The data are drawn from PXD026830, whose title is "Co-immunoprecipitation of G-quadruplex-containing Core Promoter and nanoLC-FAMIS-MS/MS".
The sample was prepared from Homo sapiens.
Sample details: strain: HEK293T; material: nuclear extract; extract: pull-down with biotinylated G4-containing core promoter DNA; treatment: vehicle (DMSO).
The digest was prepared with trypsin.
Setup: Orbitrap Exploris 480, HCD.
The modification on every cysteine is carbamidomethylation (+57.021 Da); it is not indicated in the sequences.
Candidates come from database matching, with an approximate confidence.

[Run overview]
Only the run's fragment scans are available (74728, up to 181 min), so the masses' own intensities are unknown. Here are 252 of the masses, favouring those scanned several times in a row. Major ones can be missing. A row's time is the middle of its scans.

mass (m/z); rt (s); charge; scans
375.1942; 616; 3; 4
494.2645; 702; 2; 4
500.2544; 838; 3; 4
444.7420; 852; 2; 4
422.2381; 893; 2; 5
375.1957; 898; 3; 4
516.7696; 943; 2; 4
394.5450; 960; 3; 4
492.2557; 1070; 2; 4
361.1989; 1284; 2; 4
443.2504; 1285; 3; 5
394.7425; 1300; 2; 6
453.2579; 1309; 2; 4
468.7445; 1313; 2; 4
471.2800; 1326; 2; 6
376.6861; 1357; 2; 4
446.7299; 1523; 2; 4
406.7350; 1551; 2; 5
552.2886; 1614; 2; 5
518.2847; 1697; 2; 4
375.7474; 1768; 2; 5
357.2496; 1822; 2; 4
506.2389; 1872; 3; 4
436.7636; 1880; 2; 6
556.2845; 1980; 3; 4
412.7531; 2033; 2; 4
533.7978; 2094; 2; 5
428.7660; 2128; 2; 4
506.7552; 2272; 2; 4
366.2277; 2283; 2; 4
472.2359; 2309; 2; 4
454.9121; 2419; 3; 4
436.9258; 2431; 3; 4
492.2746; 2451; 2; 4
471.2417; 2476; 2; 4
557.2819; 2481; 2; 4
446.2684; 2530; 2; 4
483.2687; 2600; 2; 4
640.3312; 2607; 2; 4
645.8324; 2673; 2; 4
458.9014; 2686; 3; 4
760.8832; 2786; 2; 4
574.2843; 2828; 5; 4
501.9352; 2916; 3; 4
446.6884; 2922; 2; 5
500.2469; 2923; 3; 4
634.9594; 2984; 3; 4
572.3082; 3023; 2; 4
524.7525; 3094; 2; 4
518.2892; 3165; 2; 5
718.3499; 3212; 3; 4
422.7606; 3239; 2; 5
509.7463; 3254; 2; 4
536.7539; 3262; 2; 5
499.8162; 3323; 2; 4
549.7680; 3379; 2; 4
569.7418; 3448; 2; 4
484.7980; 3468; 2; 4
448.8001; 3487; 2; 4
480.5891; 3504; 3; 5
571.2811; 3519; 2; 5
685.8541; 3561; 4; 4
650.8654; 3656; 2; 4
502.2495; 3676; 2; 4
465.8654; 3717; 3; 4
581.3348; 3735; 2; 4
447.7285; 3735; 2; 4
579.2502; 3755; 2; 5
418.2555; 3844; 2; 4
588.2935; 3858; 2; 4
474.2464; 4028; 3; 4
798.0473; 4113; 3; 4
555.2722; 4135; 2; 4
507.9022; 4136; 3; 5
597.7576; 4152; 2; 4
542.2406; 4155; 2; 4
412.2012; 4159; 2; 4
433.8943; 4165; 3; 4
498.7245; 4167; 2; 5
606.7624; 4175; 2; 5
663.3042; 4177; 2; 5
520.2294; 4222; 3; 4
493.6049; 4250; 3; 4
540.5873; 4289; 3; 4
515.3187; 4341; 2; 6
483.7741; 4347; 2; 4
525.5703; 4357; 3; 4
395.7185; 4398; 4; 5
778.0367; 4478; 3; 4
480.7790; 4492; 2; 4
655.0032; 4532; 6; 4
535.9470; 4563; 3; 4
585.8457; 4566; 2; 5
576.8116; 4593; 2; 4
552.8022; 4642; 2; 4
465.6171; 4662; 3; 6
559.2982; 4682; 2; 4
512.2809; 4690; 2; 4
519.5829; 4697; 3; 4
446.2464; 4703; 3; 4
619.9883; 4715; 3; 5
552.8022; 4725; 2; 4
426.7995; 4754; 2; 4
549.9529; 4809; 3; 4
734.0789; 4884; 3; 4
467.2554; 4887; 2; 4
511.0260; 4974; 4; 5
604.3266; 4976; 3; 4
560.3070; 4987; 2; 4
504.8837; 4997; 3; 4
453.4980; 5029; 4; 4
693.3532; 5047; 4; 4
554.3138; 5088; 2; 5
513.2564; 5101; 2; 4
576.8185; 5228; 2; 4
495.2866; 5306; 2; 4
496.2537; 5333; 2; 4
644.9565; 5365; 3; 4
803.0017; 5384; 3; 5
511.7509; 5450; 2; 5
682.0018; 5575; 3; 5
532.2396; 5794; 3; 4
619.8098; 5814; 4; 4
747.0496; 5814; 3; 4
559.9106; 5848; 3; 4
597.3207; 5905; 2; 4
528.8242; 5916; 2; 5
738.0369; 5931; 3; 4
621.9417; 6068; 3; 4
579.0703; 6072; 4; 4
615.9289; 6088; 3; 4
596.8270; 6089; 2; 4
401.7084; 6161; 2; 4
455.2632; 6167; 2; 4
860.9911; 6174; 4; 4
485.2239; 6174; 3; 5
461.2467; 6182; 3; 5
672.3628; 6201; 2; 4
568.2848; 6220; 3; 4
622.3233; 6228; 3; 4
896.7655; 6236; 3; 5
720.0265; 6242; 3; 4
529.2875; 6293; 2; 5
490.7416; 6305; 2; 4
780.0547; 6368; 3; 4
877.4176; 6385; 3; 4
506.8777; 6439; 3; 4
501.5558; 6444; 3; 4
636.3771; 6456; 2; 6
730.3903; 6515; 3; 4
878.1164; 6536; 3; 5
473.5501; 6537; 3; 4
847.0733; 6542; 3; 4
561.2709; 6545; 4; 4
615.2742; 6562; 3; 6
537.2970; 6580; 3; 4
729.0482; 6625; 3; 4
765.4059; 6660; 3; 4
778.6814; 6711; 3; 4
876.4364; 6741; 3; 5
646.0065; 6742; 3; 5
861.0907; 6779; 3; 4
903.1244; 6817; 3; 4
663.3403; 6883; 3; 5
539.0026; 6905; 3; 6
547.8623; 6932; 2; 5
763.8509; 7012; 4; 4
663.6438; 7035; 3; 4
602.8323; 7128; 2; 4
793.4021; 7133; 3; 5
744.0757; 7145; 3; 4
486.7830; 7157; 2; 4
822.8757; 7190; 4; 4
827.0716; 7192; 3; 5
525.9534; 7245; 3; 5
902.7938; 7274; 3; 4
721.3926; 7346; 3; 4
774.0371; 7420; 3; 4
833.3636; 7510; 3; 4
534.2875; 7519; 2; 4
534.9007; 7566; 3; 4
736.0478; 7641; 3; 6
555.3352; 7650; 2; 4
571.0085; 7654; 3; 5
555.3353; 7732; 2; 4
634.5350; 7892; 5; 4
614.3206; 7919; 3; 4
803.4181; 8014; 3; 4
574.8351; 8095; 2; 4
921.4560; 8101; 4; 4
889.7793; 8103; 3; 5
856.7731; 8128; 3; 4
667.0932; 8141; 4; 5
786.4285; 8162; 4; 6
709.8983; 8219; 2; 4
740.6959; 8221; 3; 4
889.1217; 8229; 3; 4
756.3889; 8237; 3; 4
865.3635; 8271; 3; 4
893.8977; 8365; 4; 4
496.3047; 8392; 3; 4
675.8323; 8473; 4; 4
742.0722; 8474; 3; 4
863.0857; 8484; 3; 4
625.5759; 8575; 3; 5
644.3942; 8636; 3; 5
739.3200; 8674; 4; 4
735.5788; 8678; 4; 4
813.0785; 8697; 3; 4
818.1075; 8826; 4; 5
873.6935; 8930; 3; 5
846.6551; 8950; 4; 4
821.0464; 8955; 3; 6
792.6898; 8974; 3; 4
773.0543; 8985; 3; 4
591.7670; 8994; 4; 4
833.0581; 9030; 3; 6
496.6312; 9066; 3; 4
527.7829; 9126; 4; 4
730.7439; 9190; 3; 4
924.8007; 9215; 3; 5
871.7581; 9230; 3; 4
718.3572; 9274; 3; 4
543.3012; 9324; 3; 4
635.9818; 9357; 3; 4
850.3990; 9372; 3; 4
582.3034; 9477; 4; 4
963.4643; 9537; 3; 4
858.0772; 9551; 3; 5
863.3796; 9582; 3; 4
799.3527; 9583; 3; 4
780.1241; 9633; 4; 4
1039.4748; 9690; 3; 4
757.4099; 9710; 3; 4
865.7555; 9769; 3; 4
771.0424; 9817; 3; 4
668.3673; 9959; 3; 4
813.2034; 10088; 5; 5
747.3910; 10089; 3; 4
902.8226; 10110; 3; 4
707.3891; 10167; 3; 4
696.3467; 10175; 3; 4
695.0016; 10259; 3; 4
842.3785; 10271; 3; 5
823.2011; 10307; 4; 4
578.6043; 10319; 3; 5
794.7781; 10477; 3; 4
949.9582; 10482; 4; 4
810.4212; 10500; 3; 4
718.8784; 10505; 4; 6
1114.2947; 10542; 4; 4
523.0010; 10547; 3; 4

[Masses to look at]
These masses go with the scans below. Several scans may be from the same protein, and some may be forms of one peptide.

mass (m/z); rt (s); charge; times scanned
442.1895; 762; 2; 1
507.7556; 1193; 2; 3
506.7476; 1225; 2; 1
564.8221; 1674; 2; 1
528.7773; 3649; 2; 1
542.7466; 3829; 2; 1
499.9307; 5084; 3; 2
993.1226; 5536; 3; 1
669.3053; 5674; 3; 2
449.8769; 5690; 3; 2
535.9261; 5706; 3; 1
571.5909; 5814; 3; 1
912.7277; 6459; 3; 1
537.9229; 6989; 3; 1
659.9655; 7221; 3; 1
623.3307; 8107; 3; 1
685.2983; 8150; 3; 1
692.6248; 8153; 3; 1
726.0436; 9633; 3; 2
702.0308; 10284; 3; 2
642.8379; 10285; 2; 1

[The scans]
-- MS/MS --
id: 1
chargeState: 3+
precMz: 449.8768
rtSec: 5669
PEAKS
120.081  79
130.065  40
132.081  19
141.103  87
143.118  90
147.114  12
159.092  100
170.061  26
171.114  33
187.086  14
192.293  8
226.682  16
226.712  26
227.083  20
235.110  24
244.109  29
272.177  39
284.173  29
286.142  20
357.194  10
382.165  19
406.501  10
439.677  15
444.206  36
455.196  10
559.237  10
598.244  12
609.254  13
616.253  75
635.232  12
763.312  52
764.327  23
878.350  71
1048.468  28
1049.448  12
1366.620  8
Peaks accounted for: 147.114 y1, 284.173 y2, 444.206 y3, 559.237 y4, 616.253 y5, 763.312 y6, 382.165 y6^2, 878.350 y7, 439.677 y7^2, 1048.468 y9, 357.194 b3, 598.244 y5-18, 609.254 y10-17^2, 272.177 a2, 143.118 GL-28 internal, 171.114 GL internal, 244.109 WG internal, 286.142 GLD internal, 120.081 immonium F, 159.092 immonium W
Interpretation: IWGLDFGDCHK (confidence 0.99)

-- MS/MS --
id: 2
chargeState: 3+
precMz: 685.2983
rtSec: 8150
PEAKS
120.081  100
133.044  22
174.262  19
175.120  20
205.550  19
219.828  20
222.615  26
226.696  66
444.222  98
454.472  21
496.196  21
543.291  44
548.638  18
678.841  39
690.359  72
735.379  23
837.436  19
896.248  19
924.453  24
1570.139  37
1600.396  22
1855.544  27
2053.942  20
Peaks accounted for: 175.120 y1, 444.222 y4, 222.615 y4^2, 543.291 y5, 690.359 y6, 837.436 y7, 924.453 y8, 120.081 immonium F, 133.044 immonium C(cam)
Interpretation: TMTCEYALCSFFVPGDR (confidence 0.90)

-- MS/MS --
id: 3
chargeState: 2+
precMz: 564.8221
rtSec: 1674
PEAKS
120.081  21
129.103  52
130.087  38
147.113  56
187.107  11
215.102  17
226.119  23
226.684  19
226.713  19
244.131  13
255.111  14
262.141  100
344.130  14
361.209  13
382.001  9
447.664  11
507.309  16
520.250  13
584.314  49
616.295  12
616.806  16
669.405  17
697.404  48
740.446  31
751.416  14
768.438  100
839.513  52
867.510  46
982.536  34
Peaks accounted for: 147.113 y1, 262.141 y2, 361.209 y3, 507.309 y9^2, 584.314 b5, 697.404 b6, 768.438 b7, 867.510 b8, 982.536 b9, 129.103 y1-18, 130.087 y1-17, 244.131 y2-18, 255.111 b2-17, 751.416 b7-17, 669.405 a6, 740.446 a7, 839.513 a8, 187.107 VD-28 internal, 215.102 VD internal
Interpretation: DRVVNLAVDK (confidence 0.99)

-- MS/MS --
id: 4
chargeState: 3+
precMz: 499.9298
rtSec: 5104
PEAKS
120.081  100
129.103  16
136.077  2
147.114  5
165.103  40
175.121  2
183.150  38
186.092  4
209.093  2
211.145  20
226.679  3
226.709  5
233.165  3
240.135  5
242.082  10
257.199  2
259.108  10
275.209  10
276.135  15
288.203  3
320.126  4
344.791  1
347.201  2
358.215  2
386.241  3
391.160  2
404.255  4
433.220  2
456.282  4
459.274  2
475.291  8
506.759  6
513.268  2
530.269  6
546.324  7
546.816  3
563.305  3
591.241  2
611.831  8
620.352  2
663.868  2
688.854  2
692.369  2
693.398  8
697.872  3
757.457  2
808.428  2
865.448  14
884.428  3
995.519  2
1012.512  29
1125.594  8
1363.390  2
Peaks accounted for: 147.114 y1, 275.209 y2, 404.255 y3, 475.291 y4, 546.324 y5, 693.398 y6, 347.201 y6^2, 808.428 y7, 865.448 y8, 433.220 y8^2, 1012.512 y9, 506.759 y9^2, 1125.594 y10, 563.305 y10^2, 611.831 y11^2, 276.135 b2, 129.103 y1-18, 257.199 y2-18, 386.241 y3-18, 259.108 b2-17, 183.150 PL-28 internal, 211.145 PL internal, 320.126 FGD internal, 358.215 PLF internal, 120.081 immonium F
Interpretation: FQPLFGDFAAEKK (confidence 0.99)

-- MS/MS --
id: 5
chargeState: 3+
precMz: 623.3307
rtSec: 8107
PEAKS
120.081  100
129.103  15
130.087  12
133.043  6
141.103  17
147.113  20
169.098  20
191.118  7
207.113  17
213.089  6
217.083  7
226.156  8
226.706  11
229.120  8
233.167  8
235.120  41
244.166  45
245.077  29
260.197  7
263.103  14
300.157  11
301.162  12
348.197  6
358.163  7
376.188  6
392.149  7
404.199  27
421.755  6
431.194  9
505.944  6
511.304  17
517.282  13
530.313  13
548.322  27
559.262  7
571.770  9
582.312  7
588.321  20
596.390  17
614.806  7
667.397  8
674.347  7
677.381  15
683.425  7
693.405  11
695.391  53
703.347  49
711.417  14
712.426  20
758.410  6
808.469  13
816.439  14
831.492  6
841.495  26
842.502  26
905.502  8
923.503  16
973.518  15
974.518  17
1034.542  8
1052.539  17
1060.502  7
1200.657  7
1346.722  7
Peaks accounted for: 147.113 y1, 244.166 y2, 404.199 y3, 517.282 y4, 588.321 y5, 703.347 y6, 816.439 y7, 1060.502 y9, 235.120 b2, 548.322 b5, 695.391 b6, 348.197 b6^2, 808.469 b7, 923.503 b8, 1052.539 b9, 129.103 y1-18, 130.087 y1-17, 226.156 y2-18, 530.313 b5-18, 677.381 b6-18, 1034.542 b9-18, 667.397 a6, 217.083 DE-28 internal, 229.120 ID internal, 245.077 DE internal, 300.157 LDA internal, 358.163 IDE internal, 376.188 FID internal, 120.081 immonium F, 133.043 immonium C(cam)
Interpretation: HPSIIFIDELDALCPK (confidence 0.90)

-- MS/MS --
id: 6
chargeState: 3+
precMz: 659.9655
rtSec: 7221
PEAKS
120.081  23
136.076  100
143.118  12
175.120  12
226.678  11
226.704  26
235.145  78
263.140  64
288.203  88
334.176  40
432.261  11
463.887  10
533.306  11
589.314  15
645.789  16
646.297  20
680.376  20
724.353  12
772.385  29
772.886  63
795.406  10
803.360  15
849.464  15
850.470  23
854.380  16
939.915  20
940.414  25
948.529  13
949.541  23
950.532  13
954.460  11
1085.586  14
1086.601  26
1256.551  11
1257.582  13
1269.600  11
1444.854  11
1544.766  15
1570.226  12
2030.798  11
Peaks accounted for: 175.120 y1, 432.261 y4, 533.306 y5, 680.376 y6, 795.406 y7, 645.789 y11^2, 803.360 y14^2, 939.915 y17^2, 120.081 immonium F, 940.414 y17^2 M+1
Interpretation: VGDTSLDPNDFDFTVTGR and a sodium ion in place of a proton (+21.982 Da), position not fixed by the fragments (confidence 0.40)

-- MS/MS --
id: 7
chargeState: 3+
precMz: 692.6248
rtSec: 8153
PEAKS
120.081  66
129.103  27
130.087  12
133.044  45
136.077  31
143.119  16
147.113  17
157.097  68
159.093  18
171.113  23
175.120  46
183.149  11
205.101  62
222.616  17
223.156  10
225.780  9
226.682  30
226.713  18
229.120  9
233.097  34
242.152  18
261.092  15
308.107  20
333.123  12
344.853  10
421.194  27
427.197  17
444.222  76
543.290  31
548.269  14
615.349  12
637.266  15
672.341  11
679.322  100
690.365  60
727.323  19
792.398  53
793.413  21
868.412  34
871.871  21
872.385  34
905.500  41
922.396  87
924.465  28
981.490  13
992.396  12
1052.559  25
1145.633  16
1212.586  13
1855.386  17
Relative to scan 2, the neutral mass is about 21.98 Da heavier. Shared peaks include that scan's y1, y4, y4^2, y5, y6 and y8.
Peaks accounted for: 175.120 y1, 444.222 y4, 222.616 y4^2, 543.290 y5, 690.365 y6, 924.465 y8, 871.871 y14^2, 922.396 y15^2, 233.097 b2, 992.396 b8, 427.197 y4-17, 672.341 y6-18, 205.101 a2, 120.081 immonium F, 133.044 immonium C(cam), 136.077 immonium Y
Interpretation: TMTCEYALCSFFVPGDR and a sodium ion in place of a proton (+21.982 Da), position not fixed by the fragments (confidence 0.90)

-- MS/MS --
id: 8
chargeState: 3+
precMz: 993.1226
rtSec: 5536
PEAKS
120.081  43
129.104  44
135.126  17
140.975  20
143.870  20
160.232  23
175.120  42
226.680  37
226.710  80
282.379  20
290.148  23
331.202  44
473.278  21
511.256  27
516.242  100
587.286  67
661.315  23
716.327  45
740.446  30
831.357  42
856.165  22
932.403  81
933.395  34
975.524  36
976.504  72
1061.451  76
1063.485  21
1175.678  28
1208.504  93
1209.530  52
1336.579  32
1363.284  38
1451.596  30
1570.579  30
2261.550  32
Peaks accounted for: 175.120 y1, 290.148 y2, 516.242 y4, 587.286 y5, 716.327 y6, 831.357 y7, 932.403 y8, 1061.451 y9, 1208.504 y10, 1336.579 y12, 1451.596 y13, 473.278 b5, 740.446 b8, 511.256 PGIQD internal, 120.081 immonium F
Interpretation: IKGSSPGIQDTLEAEDGAFETDEAPEDR (confidence 0.90)

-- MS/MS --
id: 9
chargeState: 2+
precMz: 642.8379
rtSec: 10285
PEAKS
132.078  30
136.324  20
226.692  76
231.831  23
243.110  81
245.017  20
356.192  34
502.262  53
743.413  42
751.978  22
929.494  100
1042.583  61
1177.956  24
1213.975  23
Peaks accounted for: 502.262 y4, 743.413 y6, 929.494 y7, 1042.583 y8, 243.110 b2, 356.192 b3
Interpretation: NQLWQLPTER (confidence 0.90)

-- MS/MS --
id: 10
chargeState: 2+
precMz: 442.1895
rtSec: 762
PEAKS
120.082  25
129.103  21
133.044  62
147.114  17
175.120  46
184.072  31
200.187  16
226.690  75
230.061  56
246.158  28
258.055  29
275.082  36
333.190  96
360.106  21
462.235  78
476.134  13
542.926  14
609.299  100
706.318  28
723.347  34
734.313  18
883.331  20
Peaks accounted for: 175.120 y1, 246.158 y2, 333.190 y3, 462.235 y4, 609.299 y5, 723.347 y6, 275.082 b2, 706.318 y6-17, 258.055 b2-17, 133.044 a1, 120.082 immonium F
Interpretation: CNFESAR (confidence 0.99)

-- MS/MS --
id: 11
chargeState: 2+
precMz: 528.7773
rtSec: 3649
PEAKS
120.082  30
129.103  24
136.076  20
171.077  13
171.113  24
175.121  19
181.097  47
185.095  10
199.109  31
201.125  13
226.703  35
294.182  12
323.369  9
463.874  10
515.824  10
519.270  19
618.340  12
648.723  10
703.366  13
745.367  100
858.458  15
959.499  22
Peaks accounted for: 175.121 y1, 519.270 y4, 745.367 y6, 858.458 y7, 959.499 y8, 199.109 b2, 181.097 b2-18, 294.182 b3-18, 171.113 a2
Interpretation: PTLPEGWTR (confidence 0.99)

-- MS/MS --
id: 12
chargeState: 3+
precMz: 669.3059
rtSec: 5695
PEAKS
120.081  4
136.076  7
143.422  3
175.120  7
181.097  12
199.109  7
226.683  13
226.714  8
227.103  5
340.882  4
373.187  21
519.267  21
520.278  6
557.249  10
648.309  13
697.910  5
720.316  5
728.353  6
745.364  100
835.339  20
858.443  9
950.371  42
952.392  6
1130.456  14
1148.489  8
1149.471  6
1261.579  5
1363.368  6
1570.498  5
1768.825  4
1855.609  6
Compared with scan 11, this peptide measures about 949.36 Da heavier. The peaks in common include scan 11's y1, y4, y6 and y7. Shifted by that mass: that scan's b2 to 1148.489 (b10 here).
Peaks accounted for: 175.120 y1, 519.267 y4, 648.309 y5, 745.364 y6, 373.187 y6^2, 858.443 y7, 557.249 b5, 720.316 b6, 835.339 b7, 950.371 b8, 1148.489 b10, 1130.456 b10-18, 181.097 PT-18 internal, 199.109 PT internal, 227.103 PE internal, 136.076 immonium Y
Interpretation: DRGPMYDDPTLPEGWTR (confidence 0.99)

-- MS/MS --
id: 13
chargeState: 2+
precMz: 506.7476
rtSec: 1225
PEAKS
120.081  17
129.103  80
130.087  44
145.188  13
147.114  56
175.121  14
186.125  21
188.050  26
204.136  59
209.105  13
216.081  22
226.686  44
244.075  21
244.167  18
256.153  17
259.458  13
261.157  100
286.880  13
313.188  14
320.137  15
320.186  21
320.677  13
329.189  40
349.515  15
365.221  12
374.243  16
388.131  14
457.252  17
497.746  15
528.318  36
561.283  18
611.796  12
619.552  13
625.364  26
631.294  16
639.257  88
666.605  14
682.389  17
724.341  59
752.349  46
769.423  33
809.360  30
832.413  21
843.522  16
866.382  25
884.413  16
Peaks accounted for: none made
Interpretation: unknown

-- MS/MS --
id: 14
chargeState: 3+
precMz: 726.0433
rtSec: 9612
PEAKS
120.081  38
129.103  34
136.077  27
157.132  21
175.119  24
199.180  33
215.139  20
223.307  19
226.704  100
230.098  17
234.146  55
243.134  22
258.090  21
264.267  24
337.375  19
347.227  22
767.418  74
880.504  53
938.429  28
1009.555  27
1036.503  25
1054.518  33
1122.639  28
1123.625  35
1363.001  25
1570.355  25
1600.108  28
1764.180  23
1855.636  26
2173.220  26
Peaks accounted for: 234.146 y2, 347.227 y3, 767.418 y6, 880.504 y7, 1009.555 y8, 1122.639 y9, 1054.518 b10, 129.103 y1-18, 1036.503 b10-18, 199.180 a2, 215.139 LE-28 internal, 243.134 LE internal, 120.081 immonium F
Interpretation: ILACHGTDSVLELFCILSK (confidence 0.90)

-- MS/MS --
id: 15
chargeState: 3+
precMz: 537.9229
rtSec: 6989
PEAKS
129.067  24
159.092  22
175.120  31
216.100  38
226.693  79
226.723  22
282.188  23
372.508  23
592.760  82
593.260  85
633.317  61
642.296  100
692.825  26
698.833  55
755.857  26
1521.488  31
Peaks accounted for: 175.120 y1, 633.317 y5, 592.760 y9^2, 642.296 y10^2, 698.833 y11^2, 755.857 y12^2, 216.100 b2, 159.092 immonium W, 593.260 y9^2 M+1
Interpretation: TNLVWDEVSGQWR and a sodium ion in place of a proton (+21.982 Da), position not fixed by the fragments (confidence 0.90)

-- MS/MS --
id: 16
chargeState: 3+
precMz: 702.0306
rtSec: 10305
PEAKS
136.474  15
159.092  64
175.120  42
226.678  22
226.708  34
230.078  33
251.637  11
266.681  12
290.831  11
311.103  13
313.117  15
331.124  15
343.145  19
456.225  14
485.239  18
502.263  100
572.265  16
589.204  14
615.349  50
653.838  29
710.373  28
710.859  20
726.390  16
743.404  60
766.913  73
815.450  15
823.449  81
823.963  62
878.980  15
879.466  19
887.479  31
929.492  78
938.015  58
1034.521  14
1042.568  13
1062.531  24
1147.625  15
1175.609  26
Peaks accounted for: none made
Interpretation: none found

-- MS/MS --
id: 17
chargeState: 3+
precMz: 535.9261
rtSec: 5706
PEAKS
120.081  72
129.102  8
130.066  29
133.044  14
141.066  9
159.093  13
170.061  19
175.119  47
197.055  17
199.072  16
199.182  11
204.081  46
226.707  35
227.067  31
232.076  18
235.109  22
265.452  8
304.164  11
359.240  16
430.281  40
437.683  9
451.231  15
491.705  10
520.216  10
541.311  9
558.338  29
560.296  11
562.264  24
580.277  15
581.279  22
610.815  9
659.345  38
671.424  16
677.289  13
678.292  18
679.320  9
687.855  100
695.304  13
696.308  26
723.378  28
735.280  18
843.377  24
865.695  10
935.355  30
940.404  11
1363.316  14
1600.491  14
Peaks accounted for: 175.119 y1, 359.240 y3, 430.281 y4, 558.338 y5, 671.424 y6, 560.296 y10^2, 610.815 y11^2, 659.345 y12^2, 687.855 y13^2, 723.378 y14^2, 232.076 b2, 735.280 b7, 935.355 b9, 541.311 y5-17, 133.044 a1, 204.081 a2
Interpretation: CAGPTPEAELQALAR, carrying a sodium ion in place of a proton (+21.982 Da) at an undetermined site (confidence 0.90)

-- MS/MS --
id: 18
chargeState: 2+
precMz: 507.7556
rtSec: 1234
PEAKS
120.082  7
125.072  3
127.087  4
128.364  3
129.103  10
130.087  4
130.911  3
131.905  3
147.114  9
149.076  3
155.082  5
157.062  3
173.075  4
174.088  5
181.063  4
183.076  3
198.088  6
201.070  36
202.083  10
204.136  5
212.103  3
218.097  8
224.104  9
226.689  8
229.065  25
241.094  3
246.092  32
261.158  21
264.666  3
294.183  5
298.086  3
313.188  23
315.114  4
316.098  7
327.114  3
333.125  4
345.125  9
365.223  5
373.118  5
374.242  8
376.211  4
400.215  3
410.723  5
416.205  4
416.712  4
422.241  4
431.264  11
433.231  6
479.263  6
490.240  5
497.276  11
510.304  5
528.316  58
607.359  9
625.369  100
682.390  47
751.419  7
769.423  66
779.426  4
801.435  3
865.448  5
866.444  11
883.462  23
Peaks accounted for: 147.114 y1, 204.136 y2, 261.158 y3, 374.242 y4, 431.264 y5, 528.316 y6, 264.666 y6^2, 625.369 y7, 313.188 y7^2, 682.390 y8, 769.423 y9, 883.462 y10, 246.092 b2, 333.125 b3, 129.103 y1-18, 130.087 y1-17, 751.419 y9-18, 376.211 y9-18^2, 865.448 y10-18, 866.444 y10-17, 433.231 y10-18^2, 229.065 b2-17, 315.114 b3-18, 316.098 b3-17, 373.118 b4-17, 218.097 a2, 127.087 GP-28 internal, 155.082 GP internal, 174.088 NS-28 internal, 202.083 NS internal, 365.223 PPGL internal, 422.241 PPGLG internal, 479.263 PPGLGG internal
Interpretation: MNSGPPGLGGK (confidence 0.99)

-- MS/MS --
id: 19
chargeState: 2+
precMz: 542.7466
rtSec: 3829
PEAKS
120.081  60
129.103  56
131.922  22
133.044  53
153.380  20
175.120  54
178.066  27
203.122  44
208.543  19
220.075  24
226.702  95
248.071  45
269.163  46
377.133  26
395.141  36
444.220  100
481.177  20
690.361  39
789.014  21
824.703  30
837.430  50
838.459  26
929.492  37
Compared with scan 2, the neutral mass is about 969.39 Da lighter. Recurring here: scan 2's y1, y4, y6 and y7.
Peaks accounted for: 175.120 y1, 444.220 y4, 690.361 y6, 837.430 y7, 248.071 b2, 395.141 b3, 377.133 b3-18, 133.044 a1, 220.075 a2, 120.081 immonium F
Interpretation: CSFFVPGDR (confidence 0.99)

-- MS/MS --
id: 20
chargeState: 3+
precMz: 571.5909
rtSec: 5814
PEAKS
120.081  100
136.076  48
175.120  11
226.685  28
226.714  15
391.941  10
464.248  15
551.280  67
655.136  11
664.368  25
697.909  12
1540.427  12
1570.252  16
Peaks accounted for: 175.120 y1, 464.248 y4, 551.280 y5, 664.368 y6, 120.081 immonium F, 136.076 immonium Y
Interpretation: CNTDTFYFISSTTR (confidence 0.90)

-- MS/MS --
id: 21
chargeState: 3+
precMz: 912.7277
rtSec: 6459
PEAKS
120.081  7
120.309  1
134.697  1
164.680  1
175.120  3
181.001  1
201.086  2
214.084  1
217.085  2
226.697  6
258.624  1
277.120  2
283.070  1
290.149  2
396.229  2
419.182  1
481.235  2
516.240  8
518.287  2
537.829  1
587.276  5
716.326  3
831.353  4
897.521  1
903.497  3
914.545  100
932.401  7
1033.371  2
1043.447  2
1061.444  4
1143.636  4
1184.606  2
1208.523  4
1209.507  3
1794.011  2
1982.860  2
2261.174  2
Compared with scan 8, this peptide measures about 241.18 Da lighter. The peaks in common include scan 8's y2, y4, y5, y6, y7, y8, y9 and y10.
Peaks accounted for: 175.120 y1, 290.149 y2, 419.182 y3, 516.240 y4, 258.624 y4^2, 587.276 y5, 716.326 y6, 831.353 y7, 932.401 y8, 1061.444 y9, 1208.523 y10, 1043.447 y9-18, 214.084 b3-18, 481.235 b6-18, 396.229 PGIQ internal, 120.081 immonium F
Interpretation: GSSPGIQDTLEAEDGAFETDEAPEDR (confidence 0.90)

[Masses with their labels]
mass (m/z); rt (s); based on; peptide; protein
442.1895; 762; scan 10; CNFESAR; AFG2A
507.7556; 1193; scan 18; MNSGPPGLGGK; RRS1
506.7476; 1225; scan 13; not assigned; -
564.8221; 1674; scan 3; DRVVNLAVDK; WDR3
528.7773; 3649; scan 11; PTLPEGWTR; MECP2
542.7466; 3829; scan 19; CSFFVPGDR; WDR3
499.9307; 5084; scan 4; FQPLFGDFAAEKK; RRS1
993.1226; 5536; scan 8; IKGSSPGIQDTLEAEDGAFETDEAPEDR; WDR3
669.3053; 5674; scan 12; DRGPMYDDPTLPEGWTR; MECP2
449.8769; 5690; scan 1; IWGLDFGDCHK; WDR3
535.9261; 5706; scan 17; CAGPTPEAELQALAR, carrying a sodium ion in place of a proton (+21.982 Da) at an undetermined site; RRS1
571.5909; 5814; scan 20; CNTDTFYFISSTTR; AFG2A
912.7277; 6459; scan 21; GSSPGIQDTLEAEDGAFETDEAPEDR; WDR3
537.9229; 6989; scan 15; TNLVWDEVSGQWR, carrying a sodium ion in place of a proton (+21.982 Da) at an undetermined site; RRS1
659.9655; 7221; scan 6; VGDTSLDPNDFDFTVTGR plus a sodium ion in place of a proton (+21.982 Da), site not determined (only a guess); MECP2, if the peptide is right
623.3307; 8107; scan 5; HPSIIFIDELDALCPK; AFG2A
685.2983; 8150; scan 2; TMTCEYALCSFFVPGDR; WDR3
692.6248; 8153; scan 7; TMTCEYALCSFFVPGDR and a sodium ion in place of a proton (+21.982 Da), position not fixed by the fragments; WDR3
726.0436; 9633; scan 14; ILACHGTDSVLELFCILSK; WDR3
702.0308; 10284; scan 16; not assigned; -
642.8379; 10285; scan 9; NQLWQLPTER; RRS1

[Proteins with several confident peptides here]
- Scans 1, 2, 3, 7, 8, 14, 19 and 21: 7 peptides of WD repeat-containing protein 3 (WDR3, Q9UNX4). These scans cover residues 237-264, 280-289, 293-311, 451-467 and 617-627 of its 943 residues.
- Scans 4, 9, 15, 17 and 18: 5 peptides of Ribosome biogenesis regulatory protein homolog (RRS1, Q15050). These scans cover residues 52-66, 74-83, 129-141, 254-266 and 342-352 of its 365 residues.
- Scans 5, 10 and 20: 3 peptides of ATPase family gene 2 protein homolog A (AFG2A, Q8NB90). These scans cover residues 291-297, 318-331 and 446-461 of its 893 residues.
- Scans 11 and 12: 2 peptides of Methyl-CpG-binding protein 2 (MECP2, P51608). These scans cover residues 90-106 of its 486 residues. Scan 6 may belong here too.